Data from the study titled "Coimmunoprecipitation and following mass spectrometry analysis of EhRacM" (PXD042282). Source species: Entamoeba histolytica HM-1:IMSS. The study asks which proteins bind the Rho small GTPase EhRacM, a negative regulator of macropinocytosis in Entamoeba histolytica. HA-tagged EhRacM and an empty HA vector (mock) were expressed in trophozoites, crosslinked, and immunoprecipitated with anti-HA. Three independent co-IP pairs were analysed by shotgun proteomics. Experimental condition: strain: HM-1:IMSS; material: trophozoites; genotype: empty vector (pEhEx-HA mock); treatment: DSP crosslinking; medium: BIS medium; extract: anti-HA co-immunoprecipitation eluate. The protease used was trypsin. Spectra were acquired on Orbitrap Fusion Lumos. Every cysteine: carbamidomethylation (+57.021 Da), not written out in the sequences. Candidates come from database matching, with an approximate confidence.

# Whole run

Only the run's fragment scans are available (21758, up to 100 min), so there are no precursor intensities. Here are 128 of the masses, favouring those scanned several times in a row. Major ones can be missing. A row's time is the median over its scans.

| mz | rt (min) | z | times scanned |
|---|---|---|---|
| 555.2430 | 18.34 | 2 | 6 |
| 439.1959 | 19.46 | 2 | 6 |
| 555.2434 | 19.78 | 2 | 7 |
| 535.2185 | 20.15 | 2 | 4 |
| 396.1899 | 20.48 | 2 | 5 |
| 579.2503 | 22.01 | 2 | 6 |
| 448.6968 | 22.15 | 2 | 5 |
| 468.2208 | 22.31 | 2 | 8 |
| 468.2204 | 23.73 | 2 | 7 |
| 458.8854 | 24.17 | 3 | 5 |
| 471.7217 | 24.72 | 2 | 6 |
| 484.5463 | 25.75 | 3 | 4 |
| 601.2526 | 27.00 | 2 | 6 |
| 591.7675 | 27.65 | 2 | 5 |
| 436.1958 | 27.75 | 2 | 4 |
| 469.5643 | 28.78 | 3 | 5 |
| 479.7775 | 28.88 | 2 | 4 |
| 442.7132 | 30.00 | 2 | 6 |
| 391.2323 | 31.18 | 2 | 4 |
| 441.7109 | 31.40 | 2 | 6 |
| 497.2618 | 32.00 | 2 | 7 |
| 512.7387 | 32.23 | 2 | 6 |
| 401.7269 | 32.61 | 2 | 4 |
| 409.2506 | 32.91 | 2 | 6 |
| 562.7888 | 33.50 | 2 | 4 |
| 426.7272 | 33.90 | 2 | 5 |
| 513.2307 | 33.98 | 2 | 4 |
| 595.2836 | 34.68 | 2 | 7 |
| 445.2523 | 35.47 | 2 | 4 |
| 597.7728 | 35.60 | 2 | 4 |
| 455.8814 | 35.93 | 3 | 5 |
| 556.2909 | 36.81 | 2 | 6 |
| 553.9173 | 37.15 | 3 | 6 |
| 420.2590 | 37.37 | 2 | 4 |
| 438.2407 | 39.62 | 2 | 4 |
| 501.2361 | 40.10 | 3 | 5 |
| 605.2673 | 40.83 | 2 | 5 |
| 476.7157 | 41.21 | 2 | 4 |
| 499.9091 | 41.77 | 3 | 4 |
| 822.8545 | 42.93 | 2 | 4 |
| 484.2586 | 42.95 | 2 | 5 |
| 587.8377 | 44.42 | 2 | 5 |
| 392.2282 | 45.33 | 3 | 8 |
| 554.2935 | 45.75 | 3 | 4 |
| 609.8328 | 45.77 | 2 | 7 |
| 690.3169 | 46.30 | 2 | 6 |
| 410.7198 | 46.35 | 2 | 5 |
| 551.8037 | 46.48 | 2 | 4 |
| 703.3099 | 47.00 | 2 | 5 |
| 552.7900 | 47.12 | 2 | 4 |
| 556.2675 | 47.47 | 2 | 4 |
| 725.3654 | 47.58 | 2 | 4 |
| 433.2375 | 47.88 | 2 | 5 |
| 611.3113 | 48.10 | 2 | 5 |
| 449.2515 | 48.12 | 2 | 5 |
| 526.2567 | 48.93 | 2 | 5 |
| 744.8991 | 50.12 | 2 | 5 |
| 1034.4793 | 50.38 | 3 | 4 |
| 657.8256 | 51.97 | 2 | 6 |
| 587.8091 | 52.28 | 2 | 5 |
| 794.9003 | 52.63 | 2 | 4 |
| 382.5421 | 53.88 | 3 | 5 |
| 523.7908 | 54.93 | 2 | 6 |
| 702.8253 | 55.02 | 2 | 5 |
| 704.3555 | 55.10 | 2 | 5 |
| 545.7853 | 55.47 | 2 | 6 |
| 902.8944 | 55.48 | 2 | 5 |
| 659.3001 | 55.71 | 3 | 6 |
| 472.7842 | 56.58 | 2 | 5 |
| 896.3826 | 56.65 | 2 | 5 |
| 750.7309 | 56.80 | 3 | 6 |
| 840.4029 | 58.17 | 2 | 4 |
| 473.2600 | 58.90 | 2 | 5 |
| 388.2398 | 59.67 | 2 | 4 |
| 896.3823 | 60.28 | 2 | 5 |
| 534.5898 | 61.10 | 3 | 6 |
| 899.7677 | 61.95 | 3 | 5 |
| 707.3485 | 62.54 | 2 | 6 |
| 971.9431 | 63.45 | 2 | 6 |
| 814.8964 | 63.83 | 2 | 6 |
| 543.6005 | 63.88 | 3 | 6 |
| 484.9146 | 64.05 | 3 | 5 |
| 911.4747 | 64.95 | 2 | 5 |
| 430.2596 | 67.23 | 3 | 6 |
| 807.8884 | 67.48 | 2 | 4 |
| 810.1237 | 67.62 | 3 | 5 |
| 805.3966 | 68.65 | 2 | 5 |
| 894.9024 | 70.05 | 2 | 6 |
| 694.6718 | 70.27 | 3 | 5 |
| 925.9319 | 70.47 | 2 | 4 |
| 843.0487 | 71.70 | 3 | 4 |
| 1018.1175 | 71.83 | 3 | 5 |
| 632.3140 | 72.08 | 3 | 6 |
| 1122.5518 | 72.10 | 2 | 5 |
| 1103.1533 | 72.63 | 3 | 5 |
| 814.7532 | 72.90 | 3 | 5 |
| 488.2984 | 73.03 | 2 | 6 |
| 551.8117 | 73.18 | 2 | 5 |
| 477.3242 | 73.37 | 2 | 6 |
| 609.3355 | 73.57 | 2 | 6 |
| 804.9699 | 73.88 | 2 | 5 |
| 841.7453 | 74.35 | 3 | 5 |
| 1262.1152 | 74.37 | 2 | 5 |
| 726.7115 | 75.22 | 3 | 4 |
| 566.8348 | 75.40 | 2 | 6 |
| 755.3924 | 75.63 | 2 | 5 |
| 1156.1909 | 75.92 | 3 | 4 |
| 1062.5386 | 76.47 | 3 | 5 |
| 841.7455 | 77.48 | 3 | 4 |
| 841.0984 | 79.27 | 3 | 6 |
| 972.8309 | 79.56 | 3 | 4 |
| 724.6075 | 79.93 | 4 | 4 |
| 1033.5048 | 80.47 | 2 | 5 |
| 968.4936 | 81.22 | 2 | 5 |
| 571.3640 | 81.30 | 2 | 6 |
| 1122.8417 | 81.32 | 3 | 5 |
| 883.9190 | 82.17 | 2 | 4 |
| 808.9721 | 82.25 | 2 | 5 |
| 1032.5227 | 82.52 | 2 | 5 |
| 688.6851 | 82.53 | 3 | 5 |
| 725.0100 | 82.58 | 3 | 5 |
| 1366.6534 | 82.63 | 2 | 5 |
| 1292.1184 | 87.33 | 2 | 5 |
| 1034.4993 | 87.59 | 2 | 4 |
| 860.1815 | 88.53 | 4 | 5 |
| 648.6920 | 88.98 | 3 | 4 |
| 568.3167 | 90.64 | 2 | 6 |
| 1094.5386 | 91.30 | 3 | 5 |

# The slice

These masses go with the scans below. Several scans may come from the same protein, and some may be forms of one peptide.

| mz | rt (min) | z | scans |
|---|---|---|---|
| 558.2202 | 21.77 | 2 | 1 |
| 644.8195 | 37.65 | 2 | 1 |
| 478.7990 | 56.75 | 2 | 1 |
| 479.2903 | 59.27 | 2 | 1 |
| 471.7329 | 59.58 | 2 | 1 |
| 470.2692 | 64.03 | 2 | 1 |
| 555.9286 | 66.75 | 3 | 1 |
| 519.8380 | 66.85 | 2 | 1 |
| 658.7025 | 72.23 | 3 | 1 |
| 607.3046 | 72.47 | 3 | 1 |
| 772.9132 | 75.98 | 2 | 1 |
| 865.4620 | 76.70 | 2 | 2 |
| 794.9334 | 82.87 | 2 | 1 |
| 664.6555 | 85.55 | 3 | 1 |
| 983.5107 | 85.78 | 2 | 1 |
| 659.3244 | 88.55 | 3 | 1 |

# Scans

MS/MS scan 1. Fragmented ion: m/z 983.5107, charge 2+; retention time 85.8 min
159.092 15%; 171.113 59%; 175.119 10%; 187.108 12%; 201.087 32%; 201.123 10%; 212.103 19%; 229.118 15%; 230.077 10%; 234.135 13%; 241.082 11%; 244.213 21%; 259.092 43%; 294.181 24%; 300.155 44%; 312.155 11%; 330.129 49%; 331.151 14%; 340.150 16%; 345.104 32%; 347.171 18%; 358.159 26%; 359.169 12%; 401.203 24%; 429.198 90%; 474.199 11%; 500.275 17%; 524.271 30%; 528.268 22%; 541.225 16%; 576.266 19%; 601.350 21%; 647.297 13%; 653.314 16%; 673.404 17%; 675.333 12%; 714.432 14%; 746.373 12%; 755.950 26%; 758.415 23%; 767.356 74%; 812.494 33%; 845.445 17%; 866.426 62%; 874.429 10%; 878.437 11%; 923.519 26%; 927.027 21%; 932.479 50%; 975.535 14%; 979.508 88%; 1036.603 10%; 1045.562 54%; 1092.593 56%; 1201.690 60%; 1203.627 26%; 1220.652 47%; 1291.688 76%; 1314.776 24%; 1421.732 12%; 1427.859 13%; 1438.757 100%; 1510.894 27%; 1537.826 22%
Marked peaks: 171.113 b2, 201.087 int AE, 201.123 int EV-CO, 229.118 int EV, 241.082 int EE-H2O, 259.092 int EE, 294.181 y2, 300.155 b3, 330.129 int AEE, 340.150 int EEV-H2O, 347.171 int FAQ, 358.159 int EEV, 401.203 a4, 429.198 b4, 500.275 a5, 524.271 y4, 528.268 b5, 653.314 y5, 675.333 b6, 746.373 b7, 767.356 y6, 866.426 y7, 874.429 b8, 979.508 y8, 1092.593 y9, 1203.627 y10-NH3, 1220.652 y10, 1291.688 y11, 1421.732 y12-NH3, 1438.757 y12, 1537.826 y13
Top hit: VAEEVFAQILVNETEFK
Confidence: almost certain
Source protein: Protein phosphatase family protein (EHI_179330, C4M9X3)

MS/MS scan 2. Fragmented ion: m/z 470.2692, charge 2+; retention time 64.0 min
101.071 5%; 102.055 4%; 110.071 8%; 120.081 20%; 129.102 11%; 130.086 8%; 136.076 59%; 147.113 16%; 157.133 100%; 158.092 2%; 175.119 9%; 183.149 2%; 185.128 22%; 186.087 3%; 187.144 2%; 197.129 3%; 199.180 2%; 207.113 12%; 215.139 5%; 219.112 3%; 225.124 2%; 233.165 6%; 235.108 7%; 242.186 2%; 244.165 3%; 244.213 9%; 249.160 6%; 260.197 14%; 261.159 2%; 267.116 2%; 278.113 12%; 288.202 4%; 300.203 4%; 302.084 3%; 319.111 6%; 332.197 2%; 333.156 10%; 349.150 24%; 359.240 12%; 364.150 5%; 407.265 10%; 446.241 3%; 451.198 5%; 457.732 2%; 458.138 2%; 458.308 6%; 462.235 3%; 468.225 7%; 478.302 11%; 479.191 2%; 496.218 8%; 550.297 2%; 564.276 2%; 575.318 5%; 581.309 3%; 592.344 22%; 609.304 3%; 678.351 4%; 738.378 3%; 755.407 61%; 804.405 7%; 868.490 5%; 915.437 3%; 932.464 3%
Marked peaks: 120.081 F immonium, 129.102 y1-H2O, 130.086 y1-NH3, 136.076 Y immonium, 147.113 y1, 157.133 a2, 158.092 int NA-CO, 185.128 b2, 186.087 int NA, 219.112 int AF, 233.165 int FL-CO, 242.186 y2-H2O, 260.197 y2, 261.159 int FL, 278.113 int YN, 332.197 int AFL, 333.156 int NAF, 349.150 int YNA, 407.265 y3, 446.241 int NAFL, 462.235 b4, 478.302 y4, 496.218 int YNAF, 575.318 y5-NH3, 592.344 y5, 738.378 y6-NH3, 755.407 y6, 868.490 y7
Top hit: ALYNAFLK
Confidence: almost certain
Source protein: Protein phosphatase family protein (EHI_179330, C4M9X3)

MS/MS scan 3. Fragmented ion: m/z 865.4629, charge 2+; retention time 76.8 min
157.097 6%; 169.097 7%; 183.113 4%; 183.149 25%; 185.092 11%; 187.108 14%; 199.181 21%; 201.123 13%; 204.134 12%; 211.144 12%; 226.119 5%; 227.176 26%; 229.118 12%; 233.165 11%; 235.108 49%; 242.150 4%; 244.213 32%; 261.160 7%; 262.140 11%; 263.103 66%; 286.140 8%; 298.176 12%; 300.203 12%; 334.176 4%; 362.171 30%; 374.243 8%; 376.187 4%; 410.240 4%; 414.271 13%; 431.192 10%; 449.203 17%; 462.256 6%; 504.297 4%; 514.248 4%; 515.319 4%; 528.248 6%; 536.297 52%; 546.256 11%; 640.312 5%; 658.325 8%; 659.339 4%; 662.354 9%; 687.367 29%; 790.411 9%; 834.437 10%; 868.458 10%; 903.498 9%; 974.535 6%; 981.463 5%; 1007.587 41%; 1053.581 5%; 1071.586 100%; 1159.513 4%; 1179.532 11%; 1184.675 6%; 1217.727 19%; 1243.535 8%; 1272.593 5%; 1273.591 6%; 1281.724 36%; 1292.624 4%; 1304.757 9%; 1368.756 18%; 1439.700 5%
Marked peaks: 157.097 int SP-CO, 169.097 int PA, 183.149 int PI-CO, 185.092 int SP, 187.108 y2-NH3, 204.134 y2, 211.144 int PI, 235.108 a2, 242.150 int LQ, 263.103 b2, 298.176 int SPI, 334.176 a3, 362.171 b3, 410.240 int PALQ, 414.271 y4, 431.192 b4-H2O, 449.203 b4, 504.297 y10-CH4SO++, 515.319 y5, 528.248 b5-H2O, 536.297 y10++, 546.256 b5, 658.325 int PALQM[+15.9949]T, 659.339 b6, 662.354 y6, 790.411 y7, 903.498 y8, 974.535 y9, 1007.587 y10-CH4SO, 1053.581 y10-H2O, 1071.586 y10, 1184.675 y11, 1217.727 y12-CH4SO, 1281.724 y12, 1304.757 y13-CH4SO, 1368.756 y13
Top hit: DFVSPIPALQM[+15.9949]TPIGK
Confidence: almost certain
Source protein: Protein phosphatase family protein (EHI_179330, C4M9X3)
Likely co-fragmented peptide: ILFLDM[+15.9949]M[+15.9949]FPQTVDK [z=2] - 227.176 b2, 262.140 y2, 374.243 b3, 462.256 y4, 687.367 y6, 834.437 y7, 1243.535 y10

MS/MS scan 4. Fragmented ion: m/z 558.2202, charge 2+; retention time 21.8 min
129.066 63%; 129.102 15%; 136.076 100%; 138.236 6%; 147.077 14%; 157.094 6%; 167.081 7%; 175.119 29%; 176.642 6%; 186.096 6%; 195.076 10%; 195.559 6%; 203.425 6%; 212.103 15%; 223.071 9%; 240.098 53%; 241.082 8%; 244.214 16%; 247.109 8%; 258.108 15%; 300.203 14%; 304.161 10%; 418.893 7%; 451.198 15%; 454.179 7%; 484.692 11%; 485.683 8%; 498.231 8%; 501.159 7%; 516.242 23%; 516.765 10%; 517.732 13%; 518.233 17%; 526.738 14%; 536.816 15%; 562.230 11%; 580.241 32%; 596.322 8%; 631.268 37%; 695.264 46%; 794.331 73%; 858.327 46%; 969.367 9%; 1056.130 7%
Marked peaks: 136.076 Y immonium, 175.119 y1, 240.098 b2-H2O, 241.082 b2-NH3, 258.108 b2, 304.161 y2, 451.198 y3, 484.692 y7-H2O++, 516.242 y4-CH4SO, 562.230 y4-H2O, 580.241 y4, 631.268 y5-CH4SO, 695.264 y5, 794.331 y6-CH4SO, 858.327 y6, 969.367 y7-NH3
Top hit: EQYDEM[+15.9949]ER
Confidence: almost certain
Source protein: SAC3/GANP/THP3 conserved domain-containing protein (EHI_143080, C4MAJ1)

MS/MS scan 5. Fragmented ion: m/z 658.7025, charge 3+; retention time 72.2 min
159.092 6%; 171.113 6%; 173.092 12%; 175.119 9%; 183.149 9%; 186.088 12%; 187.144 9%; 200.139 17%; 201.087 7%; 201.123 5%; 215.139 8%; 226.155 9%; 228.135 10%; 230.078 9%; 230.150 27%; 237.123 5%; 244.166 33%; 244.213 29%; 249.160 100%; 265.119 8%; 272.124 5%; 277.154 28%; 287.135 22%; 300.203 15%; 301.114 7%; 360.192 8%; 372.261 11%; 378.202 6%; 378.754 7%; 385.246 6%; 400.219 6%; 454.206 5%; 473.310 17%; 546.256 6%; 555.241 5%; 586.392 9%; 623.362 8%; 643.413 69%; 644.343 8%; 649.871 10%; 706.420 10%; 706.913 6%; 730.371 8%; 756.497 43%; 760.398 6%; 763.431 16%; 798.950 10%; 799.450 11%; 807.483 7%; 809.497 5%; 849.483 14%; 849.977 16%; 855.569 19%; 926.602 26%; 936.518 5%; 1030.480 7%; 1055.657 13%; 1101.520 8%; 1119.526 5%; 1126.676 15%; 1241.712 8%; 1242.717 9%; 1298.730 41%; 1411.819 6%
Marked peaks: 171.113 int LG, 173.092 int TA, 186.088 int AN, 187.144 int IT-CO, 200.139 int NL-CO, 201.087 int AE, 215.139 int IT, 226.155 y2-H2O, 228.135 int NL, 230.150 int TK, 237.123 int YT-CO, 244.166 y2, 249.160 a2, 265.119 int YT, 272.124 int AEA, 277.154 b2, 287.135 int TAN, 360.192 b3-H2O, 372.261 y3, 378.202 b3, 378.754 y7++, 385.246 int LGIT, 400.219 int TANL, 473.310 y4, 546.256 b5-NH3, 586.392 y5, 643.413 y6, 649.871 y13++, 706.420 y14++, 756.497 y7, 763.431 y15++, 798.950 y16++, 799.450 y16++ isotope, 849.483 y17++, 849.977 y17++ isotope, 855.569 y8, 926.602 y9, 1030.480 b10-H2O, 1055.657 y10, 1101.520 b11-H2O, 1119.526 b11, 1126.676 y11, 1241.712 y12, 1242.717 y12 isotope, 1298.730 y13, 1411.819 y14
Top hit: LYTANLGDAEAVLGITKPK
Confidence: almost certain
Source protein: Protein phosphatase family protein (EHI_179330, C4M9X3)

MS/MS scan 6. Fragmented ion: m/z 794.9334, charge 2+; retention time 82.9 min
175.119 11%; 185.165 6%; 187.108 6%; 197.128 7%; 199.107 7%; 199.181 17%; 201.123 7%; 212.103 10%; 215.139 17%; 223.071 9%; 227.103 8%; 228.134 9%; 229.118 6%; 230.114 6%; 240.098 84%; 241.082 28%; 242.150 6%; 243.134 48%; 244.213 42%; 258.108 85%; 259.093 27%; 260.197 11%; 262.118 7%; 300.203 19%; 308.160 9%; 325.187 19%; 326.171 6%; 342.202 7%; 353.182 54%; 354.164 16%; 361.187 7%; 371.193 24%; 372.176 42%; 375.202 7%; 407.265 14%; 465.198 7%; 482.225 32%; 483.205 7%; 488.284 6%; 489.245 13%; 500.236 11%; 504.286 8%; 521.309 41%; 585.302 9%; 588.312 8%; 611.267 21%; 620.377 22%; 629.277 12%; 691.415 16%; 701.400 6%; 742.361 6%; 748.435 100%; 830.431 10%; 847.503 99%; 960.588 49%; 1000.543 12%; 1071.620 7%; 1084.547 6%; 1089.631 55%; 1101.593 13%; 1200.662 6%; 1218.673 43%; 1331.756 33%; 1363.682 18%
Marked peaks: 215.139 int LE-CO, 228.134 int VGA, 230.114 a2, 240.098 b2-H2O, 241.082 b2-NH3, 242.150 int QL, 243.134 int LE, 258.108 b2, 259.093 int EE, 260.197 y2, 262.118 int NF, 342.202 int EIV, 353.182 b3-H2O, 354.164 b3-NH3, 361.187 int VNF, 371.193 b3, 372.176 int LEE, 375.202 int NFL, 407.265 y3, 482.225 b4-H2O, 483.205 b4-NH3, 500.236 b4, 504.286 y4-NH3, 521.309 y4, 611.267 b5-H2O, 620.377 y5, 629.277 b5, 691.415 y6, 742.361 b6, 748.435 y7, 847.503 y8, 960.588 y9, 1071.620 y10-H2O, 1089.631 y10, 1200.662 y11-H2O, 1218.673 y11, 1331.756 y12
Top hit: EQLEEIVGAVNFLK
Confidence: almost certain
Source protein: TLDc domain-containing protein (EHI_069730, C4M5P7)

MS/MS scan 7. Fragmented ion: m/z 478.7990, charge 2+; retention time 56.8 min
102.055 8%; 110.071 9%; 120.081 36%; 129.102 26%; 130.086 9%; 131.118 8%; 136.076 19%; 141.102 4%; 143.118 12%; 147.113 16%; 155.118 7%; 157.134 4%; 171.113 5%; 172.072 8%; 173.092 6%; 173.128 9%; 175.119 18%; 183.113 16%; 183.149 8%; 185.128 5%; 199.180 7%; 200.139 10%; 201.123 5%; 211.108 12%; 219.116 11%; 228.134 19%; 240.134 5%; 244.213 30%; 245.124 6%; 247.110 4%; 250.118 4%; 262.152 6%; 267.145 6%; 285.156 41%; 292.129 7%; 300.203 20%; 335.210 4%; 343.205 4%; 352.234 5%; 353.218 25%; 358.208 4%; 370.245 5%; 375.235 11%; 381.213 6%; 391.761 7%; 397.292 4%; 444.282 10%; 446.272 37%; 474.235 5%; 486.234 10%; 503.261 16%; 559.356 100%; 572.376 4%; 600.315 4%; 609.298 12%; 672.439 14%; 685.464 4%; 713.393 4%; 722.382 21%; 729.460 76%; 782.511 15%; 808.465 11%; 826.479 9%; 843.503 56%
Marked peaks: 143.118 int GI-CO, 157.134 int LA-CO, 171.113 int GI, 172.072 int NG, 173.128 int IS-CO, 175.119 y1, 183.113 int IS-H2O, 185.128 int LA, 200.139 a2, 201.123 int IS, 211.108 b2-NH3, 228.134 b2, 245.124 y2-NH3, 262.152 y2, 267.145 b3-H2O, 285.156 b3, 358.208 y3-NH3, 375.235 y3, 381.213 b4-NH3, 446.272 y4, 559.356 y5, 672.439 y6, 729.460 y7, 826.479 y8-NH3, 843.503 y8
Top hit: INGILAISR
Confidence: almost certain
Source protein: Protein phosphatase family protein (EHI_179330, C4M9X3)

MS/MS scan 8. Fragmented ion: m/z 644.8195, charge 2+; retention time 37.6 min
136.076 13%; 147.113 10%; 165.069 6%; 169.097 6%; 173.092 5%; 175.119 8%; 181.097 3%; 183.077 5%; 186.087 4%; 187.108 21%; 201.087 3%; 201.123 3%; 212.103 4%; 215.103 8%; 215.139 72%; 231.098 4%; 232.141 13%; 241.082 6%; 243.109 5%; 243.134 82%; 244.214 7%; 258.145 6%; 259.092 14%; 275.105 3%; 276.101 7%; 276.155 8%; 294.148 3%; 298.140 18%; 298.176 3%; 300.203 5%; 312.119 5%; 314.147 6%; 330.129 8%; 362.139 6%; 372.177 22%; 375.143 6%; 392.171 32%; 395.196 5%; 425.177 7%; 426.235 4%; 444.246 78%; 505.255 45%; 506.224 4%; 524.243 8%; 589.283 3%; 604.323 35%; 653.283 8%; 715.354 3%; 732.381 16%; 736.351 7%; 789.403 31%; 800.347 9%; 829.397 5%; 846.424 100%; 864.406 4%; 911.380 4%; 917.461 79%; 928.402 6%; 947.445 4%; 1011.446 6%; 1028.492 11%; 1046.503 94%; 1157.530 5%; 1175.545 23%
Marked peaks: 173.092 int EA-CO, 175.119 y1, 183.077 int EA-H2O, 186.087 int GQ, 201.087 int EA, 215.139 a2, 231.098 int EE-CO, 232.141 y2, 241.082 int EE-H2O, 243.109 int GGQ, 243.134 b2, 259.092 int EE, 312.119 int EEA-H2O, 314.147 int AGGQ, 330.129 int EEA, 372.177 b3, 375.143 y3-NH3, 392.171 y3, 505.255 y4, 604.323 y5, 715.354 y6-NH3, 732.381 y6, 789.403 y7, 829.397 y8-NH3, 846.424 y8, 917.461 y9, 1028.492 y10-H2O, 1046.503 y10, 1157.530 y11-H2O, 1175.545 y11
Top hit: IEEAGGQVICGR
Confidence: almost certain
Source protein: Protein phosphatase family protein (EHI_179330, C4M9X3)
Likely co-fragmented peptide: DVM[+15.9949]QFEETM[+15.9949]K [z=2] - 147.113 y1, 215.103 b2, 294.148 y2, 362.139 b3, 395.196 y3, 653.283 y5, 800.347 y6, 928.402 y7

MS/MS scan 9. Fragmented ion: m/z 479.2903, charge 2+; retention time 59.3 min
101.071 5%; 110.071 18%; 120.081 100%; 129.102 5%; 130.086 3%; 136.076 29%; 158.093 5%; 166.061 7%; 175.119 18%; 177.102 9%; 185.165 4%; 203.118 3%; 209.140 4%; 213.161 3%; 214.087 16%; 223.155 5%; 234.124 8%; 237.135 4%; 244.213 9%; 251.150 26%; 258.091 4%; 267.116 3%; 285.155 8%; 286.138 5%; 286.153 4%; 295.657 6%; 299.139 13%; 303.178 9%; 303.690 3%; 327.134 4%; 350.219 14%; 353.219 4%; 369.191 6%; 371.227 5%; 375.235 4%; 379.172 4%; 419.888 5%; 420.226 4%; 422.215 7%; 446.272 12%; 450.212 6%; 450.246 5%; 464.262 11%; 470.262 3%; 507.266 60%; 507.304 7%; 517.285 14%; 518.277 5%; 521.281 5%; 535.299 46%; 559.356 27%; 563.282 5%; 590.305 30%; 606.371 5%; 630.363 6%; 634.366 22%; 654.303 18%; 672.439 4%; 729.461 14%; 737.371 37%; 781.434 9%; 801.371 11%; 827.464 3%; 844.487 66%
Against scan 7, the neutral mass is about 0.98 Da heavier. Recurring here: scan 7's y1, y3, y4, y5, y6 and y7. Moved by the same mass: that scan's b3 to 286.138, y8 to 844.487.
Marked peaks: 158.093 y1-NH3, 175.119 y1, 286.138 b3, 375.235 y3, 446.272 y4, 559.356 y5, 672.439 y6, 729.461 y7, 827.464 y8-NH3, 844.487 y8
Top hit: IN[+0.9840]GILAISR
Confidence: almost certain
Source protein: Protein phosphatase family protein (EHI_179330, C4M9X3)

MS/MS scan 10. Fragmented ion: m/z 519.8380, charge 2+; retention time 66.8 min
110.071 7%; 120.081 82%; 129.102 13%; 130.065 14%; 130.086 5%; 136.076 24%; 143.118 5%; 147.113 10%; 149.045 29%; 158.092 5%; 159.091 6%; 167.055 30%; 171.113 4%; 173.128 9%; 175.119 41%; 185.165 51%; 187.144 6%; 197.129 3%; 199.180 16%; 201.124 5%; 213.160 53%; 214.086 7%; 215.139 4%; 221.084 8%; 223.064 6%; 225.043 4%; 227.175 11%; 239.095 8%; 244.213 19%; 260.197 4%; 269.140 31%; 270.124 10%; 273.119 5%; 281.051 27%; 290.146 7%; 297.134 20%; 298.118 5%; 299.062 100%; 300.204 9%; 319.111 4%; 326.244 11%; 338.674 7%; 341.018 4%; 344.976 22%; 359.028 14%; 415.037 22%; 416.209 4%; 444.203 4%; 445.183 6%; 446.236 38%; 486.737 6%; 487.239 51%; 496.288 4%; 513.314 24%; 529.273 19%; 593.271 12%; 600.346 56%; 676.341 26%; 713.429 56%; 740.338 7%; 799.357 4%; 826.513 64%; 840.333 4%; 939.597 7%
Marked peaks: 158.092 y1-NH3, 175.119 y1, 185.165 a2, 213.160 b2, 326.244 b3, 496.288 y4-NH3, 513.314 y4, 600.346 y5, 713.429 y6, 826.513 y7, 939.597 y8
Top hit: VLLLSPLQR
Confidence: almost certain
Source protein: SAC3/GANP/THP3 conserved domain-containing protein (EHI_143080, C4MAJ1)

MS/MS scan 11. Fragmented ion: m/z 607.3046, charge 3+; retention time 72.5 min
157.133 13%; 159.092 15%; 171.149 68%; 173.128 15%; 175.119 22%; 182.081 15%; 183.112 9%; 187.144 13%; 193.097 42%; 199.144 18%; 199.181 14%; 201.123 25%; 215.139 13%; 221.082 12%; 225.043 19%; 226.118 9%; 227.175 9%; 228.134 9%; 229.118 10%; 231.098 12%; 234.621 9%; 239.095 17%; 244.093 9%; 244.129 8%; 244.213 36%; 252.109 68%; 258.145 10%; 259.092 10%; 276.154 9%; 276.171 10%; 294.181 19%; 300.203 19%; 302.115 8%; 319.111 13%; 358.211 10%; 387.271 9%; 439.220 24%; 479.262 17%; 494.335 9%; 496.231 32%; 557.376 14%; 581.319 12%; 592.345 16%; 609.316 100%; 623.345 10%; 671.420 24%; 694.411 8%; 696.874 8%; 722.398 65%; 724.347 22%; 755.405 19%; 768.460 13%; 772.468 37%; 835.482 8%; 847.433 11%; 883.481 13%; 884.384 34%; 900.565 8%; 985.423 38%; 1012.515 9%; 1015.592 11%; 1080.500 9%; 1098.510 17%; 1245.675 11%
Marked peaks: 252.109 b2, 258.145 y2-H2O, 276.154 y2, 358.211 int PFL, 439.220 y3, 496.231 b4, 581.319 a5, 609.316 b5, 722.398 b6, 724.347 y6, 835.482 b7, 884.384 y7, 985.423 y8, 1080.500 y9-H2O, 1098.510 y9
Top hit: HNPFLILTCDGLYEK
Confidence: almost certain
Source protein: Protein phosphatase family protein (EHI_179330, C4M9X3)

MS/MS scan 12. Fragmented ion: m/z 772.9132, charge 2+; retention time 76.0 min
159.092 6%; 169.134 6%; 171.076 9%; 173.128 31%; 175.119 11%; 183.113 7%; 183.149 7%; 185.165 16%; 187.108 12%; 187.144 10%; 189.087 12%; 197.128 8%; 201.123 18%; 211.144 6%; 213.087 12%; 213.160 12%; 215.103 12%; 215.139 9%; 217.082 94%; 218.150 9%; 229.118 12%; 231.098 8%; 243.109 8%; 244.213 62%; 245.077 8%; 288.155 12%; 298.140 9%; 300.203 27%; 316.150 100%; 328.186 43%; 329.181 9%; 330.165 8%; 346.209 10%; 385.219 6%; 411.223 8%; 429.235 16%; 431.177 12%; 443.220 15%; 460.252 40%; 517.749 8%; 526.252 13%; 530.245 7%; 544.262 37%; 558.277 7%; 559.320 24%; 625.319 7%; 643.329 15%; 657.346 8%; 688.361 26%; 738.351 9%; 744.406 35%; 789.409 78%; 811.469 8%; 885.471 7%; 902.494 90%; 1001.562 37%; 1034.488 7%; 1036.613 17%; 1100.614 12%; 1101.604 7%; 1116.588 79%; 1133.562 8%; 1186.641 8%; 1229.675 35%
Marked peaks: 185.165 int VL-CO, 187.108 int DV-CO, 187.144 int IT-CO, 189.087 a2, 197.128 int IT-H2O, 201.123 y2-NH3, 213.087 int TE-H2O, 213.160 int VL, 215.103 int DV, 215.139 int IT, 217.082 b2, 218.150 y2, 229.118 int LD, 231.098 int TE, 243.109 int NQ, 288.155 a3, 298.140 b3-H2O, 316.150 b3, 328.186 int DVL, 329.181 y3-NH3, 330.165 int TEV, 346.209 y3, 411.223 b4-H2O, 429.235 b4, 443.220 y4-NH3, 460.252 y4, 526.252 b5-H2O, 544.262 b5, 559.320 y5, 625.319 b6-H2O, 643.329 b6, 688.361 y6, 789.409 y7, 885.471 y8-NH3, 902.494 y8, 1001.562 y9, 1116.588 y10, 1229.675 y11
Top hit: TDVLDVITEVNQAK
Confidence: almost certain
Source protein: SAC3/GANP/THP3 conserved domain-containing protein (EHI_143080, C4MAJ1)

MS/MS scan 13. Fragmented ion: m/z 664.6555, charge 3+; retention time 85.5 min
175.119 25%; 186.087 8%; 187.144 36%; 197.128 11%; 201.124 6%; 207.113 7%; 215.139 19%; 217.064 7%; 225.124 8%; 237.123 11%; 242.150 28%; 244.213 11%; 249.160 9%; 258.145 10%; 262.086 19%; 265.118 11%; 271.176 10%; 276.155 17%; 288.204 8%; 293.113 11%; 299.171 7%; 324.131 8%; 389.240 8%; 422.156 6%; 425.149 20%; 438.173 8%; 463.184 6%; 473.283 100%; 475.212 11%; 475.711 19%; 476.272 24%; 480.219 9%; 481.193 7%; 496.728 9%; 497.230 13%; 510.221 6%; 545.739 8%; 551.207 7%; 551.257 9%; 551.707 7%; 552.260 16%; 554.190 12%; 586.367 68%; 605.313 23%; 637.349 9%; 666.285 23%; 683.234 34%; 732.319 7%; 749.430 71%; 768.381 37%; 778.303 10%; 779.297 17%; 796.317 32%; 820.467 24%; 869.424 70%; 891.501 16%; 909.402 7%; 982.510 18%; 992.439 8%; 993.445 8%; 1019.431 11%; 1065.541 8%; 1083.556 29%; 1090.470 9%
Marked peaks: 258.145 y2-H2O, 262.086 b2, 276.155 y2, 389.240 y3, 422.156 int YEE, 425.149 b3, 476.272 y4, 481.193 int TYES, 554.190 b4, 605.313 y5, 683.234 b5, 732.319 b6-CH4SO, 768.381 y6, 778.303 b6-H2O, 779.297 b6-NH3, 796.317 b6, 869.424 y7, 909.402 b7, 982.510 y8, 992.439 b8-H2O, 993.445 b8-H2O isotope, 1065.541 y9-H2O, 1083.556 y9
Top hit: M[+15.9949]NYEELITLTYESIEK
Confidence: almost certain
Source protein: Protein phosphatase family protein (EHI_179330, C4M9X3)

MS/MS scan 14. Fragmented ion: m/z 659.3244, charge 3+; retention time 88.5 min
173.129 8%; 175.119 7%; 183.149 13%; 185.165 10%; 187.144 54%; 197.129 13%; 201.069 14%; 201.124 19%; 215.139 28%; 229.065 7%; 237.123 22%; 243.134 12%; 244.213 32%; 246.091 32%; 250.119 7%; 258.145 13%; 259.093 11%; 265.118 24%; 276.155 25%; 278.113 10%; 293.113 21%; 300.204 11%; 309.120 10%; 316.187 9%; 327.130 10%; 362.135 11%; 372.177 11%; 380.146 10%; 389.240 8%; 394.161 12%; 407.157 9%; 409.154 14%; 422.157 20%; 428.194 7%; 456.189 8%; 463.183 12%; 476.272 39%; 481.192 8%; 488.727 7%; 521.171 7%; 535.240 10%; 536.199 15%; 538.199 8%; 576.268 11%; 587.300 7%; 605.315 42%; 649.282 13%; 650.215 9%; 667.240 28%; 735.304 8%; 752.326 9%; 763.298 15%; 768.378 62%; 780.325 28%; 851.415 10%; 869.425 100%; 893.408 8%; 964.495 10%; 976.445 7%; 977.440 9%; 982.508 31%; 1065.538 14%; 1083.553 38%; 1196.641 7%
Against scan 13, this peptide measures about 15.99 Da lighter. Shared peaks include scan 13's y2, y3, y4, y5, y6, y7, y8 and y9. Shifted by that mass: that scan's b2 to 246.091, b3 to 409.154, b4 to 538.199, b5 to 667.240, b6 to 780.325.
Marked peaks: 173.129 int SI-CO, 187.144 int IT-CO, 197.129 int IT-H2O, 201.124 int SI, 215.139 int IT, 229.065 b2-NH3, 237.123 int TY-CO, 243.134 int EL, 246.091 b2, 250.119 int NY-CO, 258.145 y2-H2O, 259.093 int EE, 265.118 int TY, 276.155 y2, 278.113 int NY, 293.113 int YE, 316.187 int TLT, 362.135 int YES-H2O, 372.177 int EEL, 380.146 int YES, 389.240 y3, 394.161 int TYE, 407.157 int NYE, 409.154 b3, 422.157 int YEE, 476.272 y4, 481.192 int TYES, 521.171 b4-NH3, 535.240 int YEEL, 536.199 int NYEE, 538.199 b4, 587.300 y5-H2O, 605.315 y5, 650.215 b5-NH3, 667.240 b5, 752.326 a6, 763.298 b6-NH3, 768.378 y6, 780.325 b6, 851.415 y7-H2O, 869.425 y7, 893.408 b7, 964.495 y8-H2O, 976.445 b8-H2O, 982.508 y8, 1065.538 y9-H2O, 1083.553 y9, 1196.641 y10
Top hit: MNYEELITLTYESIEK
Confidence: almost certain
Source protein: Protein phosphatase family protein (EHI_179330, C4M9X3)

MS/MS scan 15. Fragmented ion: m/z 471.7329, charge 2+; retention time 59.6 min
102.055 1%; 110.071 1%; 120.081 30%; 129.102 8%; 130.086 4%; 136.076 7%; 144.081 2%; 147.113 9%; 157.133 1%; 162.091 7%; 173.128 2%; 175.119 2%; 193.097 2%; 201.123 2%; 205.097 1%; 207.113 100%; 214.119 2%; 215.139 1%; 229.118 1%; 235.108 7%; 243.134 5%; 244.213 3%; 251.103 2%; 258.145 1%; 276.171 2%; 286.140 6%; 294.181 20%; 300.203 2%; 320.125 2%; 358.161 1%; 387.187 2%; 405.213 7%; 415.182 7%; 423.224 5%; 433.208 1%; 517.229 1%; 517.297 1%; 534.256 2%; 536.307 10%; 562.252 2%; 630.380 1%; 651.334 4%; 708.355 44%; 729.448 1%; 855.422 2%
Marked peaks: 102.055 E immonium, 120.081 F immonium, 129.102 y1-H2O, 130.086 y1-NH3, 147.113 y1, 201.123 int DI-CO, 205.097 int FG, 207.113 a2, 215.139 int IE-CO, 229.118 int DI, 235.108 b2, 243.134 int IE, 276.171 y2-H2O, 286.140 int GDI, 294.181 y2, 320.125 int FGD, 358.161 int DIE, 405.213 y3-H2O, 415.182 int GDIE, 423.224 y3, 433.208 int FGDI, 536.307 y4, 651.334 y5, 708.355 y6, 855.422 y7
Top hit: SFGDIEFK
Confidence: almost certain
Source protein: Protein phosphatase family protein (EHI_179330, C4M9X3)

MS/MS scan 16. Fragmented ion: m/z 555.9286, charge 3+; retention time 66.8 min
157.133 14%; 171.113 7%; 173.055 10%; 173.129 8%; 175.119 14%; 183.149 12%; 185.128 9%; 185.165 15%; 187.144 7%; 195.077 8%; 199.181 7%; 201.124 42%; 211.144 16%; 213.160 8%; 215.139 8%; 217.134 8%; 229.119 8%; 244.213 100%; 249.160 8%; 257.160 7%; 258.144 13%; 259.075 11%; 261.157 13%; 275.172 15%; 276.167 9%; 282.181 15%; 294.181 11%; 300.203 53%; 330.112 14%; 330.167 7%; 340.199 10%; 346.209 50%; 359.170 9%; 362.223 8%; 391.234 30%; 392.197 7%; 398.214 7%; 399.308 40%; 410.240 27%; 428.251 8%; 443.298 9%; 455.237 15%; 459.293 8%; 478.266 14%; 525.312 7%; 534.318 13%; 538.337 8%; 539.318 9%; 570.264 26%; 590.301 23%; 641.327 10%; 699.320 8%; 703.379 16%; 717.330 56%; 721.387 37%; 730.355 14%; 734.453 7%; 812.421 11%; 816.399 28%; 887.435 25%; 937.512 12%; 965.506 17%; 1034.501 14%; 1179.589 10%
Marked peaks: 173.055 b2, 261.157 y3, 359.170 y7++, 398.214 y4, 455.237 y5, 570.264 y6, 699.320 y7-H2O, 717.330 y7, 816.399 y8, 887.435 y9, 1034.501 y10
Top hit: GDQM[+15.9949]ALFAVFDGHGGK
Confidence: almost certain
Source protein: Protein phosphatase family protein (EHI_179330, C4M9X3)

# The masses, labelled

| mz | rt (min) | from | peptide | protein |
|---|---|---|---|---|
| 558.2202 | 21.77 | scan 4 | EQYDEM[+15.9949]ER | SAC3/GANP/THP3 conserved domain-containing protein (C4MAJ1) |
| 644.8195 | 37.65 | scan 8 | IEEAGGQVICGR | Protein phosphatase family protein (C4M9X3) |
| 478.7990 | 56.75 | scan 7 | INGILAISR | Protein phosphatase family protein (C4M9X3) |
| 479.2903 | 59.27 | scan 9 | IN[+0.9840]GILAISR | Protein phosphatase family protein (C4M9X3) |
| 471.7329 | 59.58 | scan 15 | SFGDIEFK | Protein phosphatase family protein (C4M9X3) |
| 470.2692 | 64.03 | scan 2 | ALYNAFLK | Protein phosphatase family protein (C4M9X3) |
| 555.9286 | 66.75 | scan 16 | GDQM[+15.9949]ALFAVFDGHGGK | Protein phosphatase family protein (C4M9X3) |
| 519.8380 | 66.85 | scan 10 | VLLLSPLQR | SAC3/GANP/THP3 conserved domain-containing protein (C4MAJ1) |
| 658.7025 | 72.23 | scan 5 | LYTANLGDAEAVLGITKPK | Protein phosphatase family protein (C4M9X3) |
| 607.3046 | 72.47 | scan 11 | HNPFLILTCDGLYEK | Protein phosphatase family protein (C4M9X3) |
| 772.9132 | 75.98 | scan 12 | TDVLDVITEVNQAK | SAC3/GANP/THP3 conserved domain-containing protein (C4MAJ1) |
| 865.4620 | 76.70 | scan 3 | DFVSPIPALQM[+15.9949]TPIGK | Protein phosphatase family protein (C4M9X3) |
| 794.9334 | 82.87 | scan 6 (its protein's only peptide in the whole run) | EQLEEIVGAVNFLK | TLDc domain-containing protein (C4M5P7) (rests on one peptide) |
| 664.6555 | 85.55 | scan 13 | M[+15.9949]NYEELITLTYESIEK | Protein phosphatase family protein (C4M9X3) |
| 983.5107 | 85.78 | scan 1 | VAEEVFAQILVNETEFK | Protein phosphatase family protein (C4M9X3) |
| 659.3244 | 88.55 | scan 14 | MNYEELITLTYESIEK | Protein phosphatase family protein (C4M9X3) |

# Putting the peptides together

- Scans 1, 2, 3, 5, 7, 8, 9, 11, 13, 14, 15 and 16: 10 peptides of Protein phosphatase family protein (EHI_179330, C4M9X3). These scans cover residues 41-56, 61-77, 84-91, 121-139, 163-191 and 200-246 of its 282 residues.
- Scans 4, 10 and 12: 3 peptides of SAC3/GANP/THP3 conserved domain-containing protein (EHI_143080, C4MAJ1). These scans cover residues 26-39 and 215-231 of its 394 residues.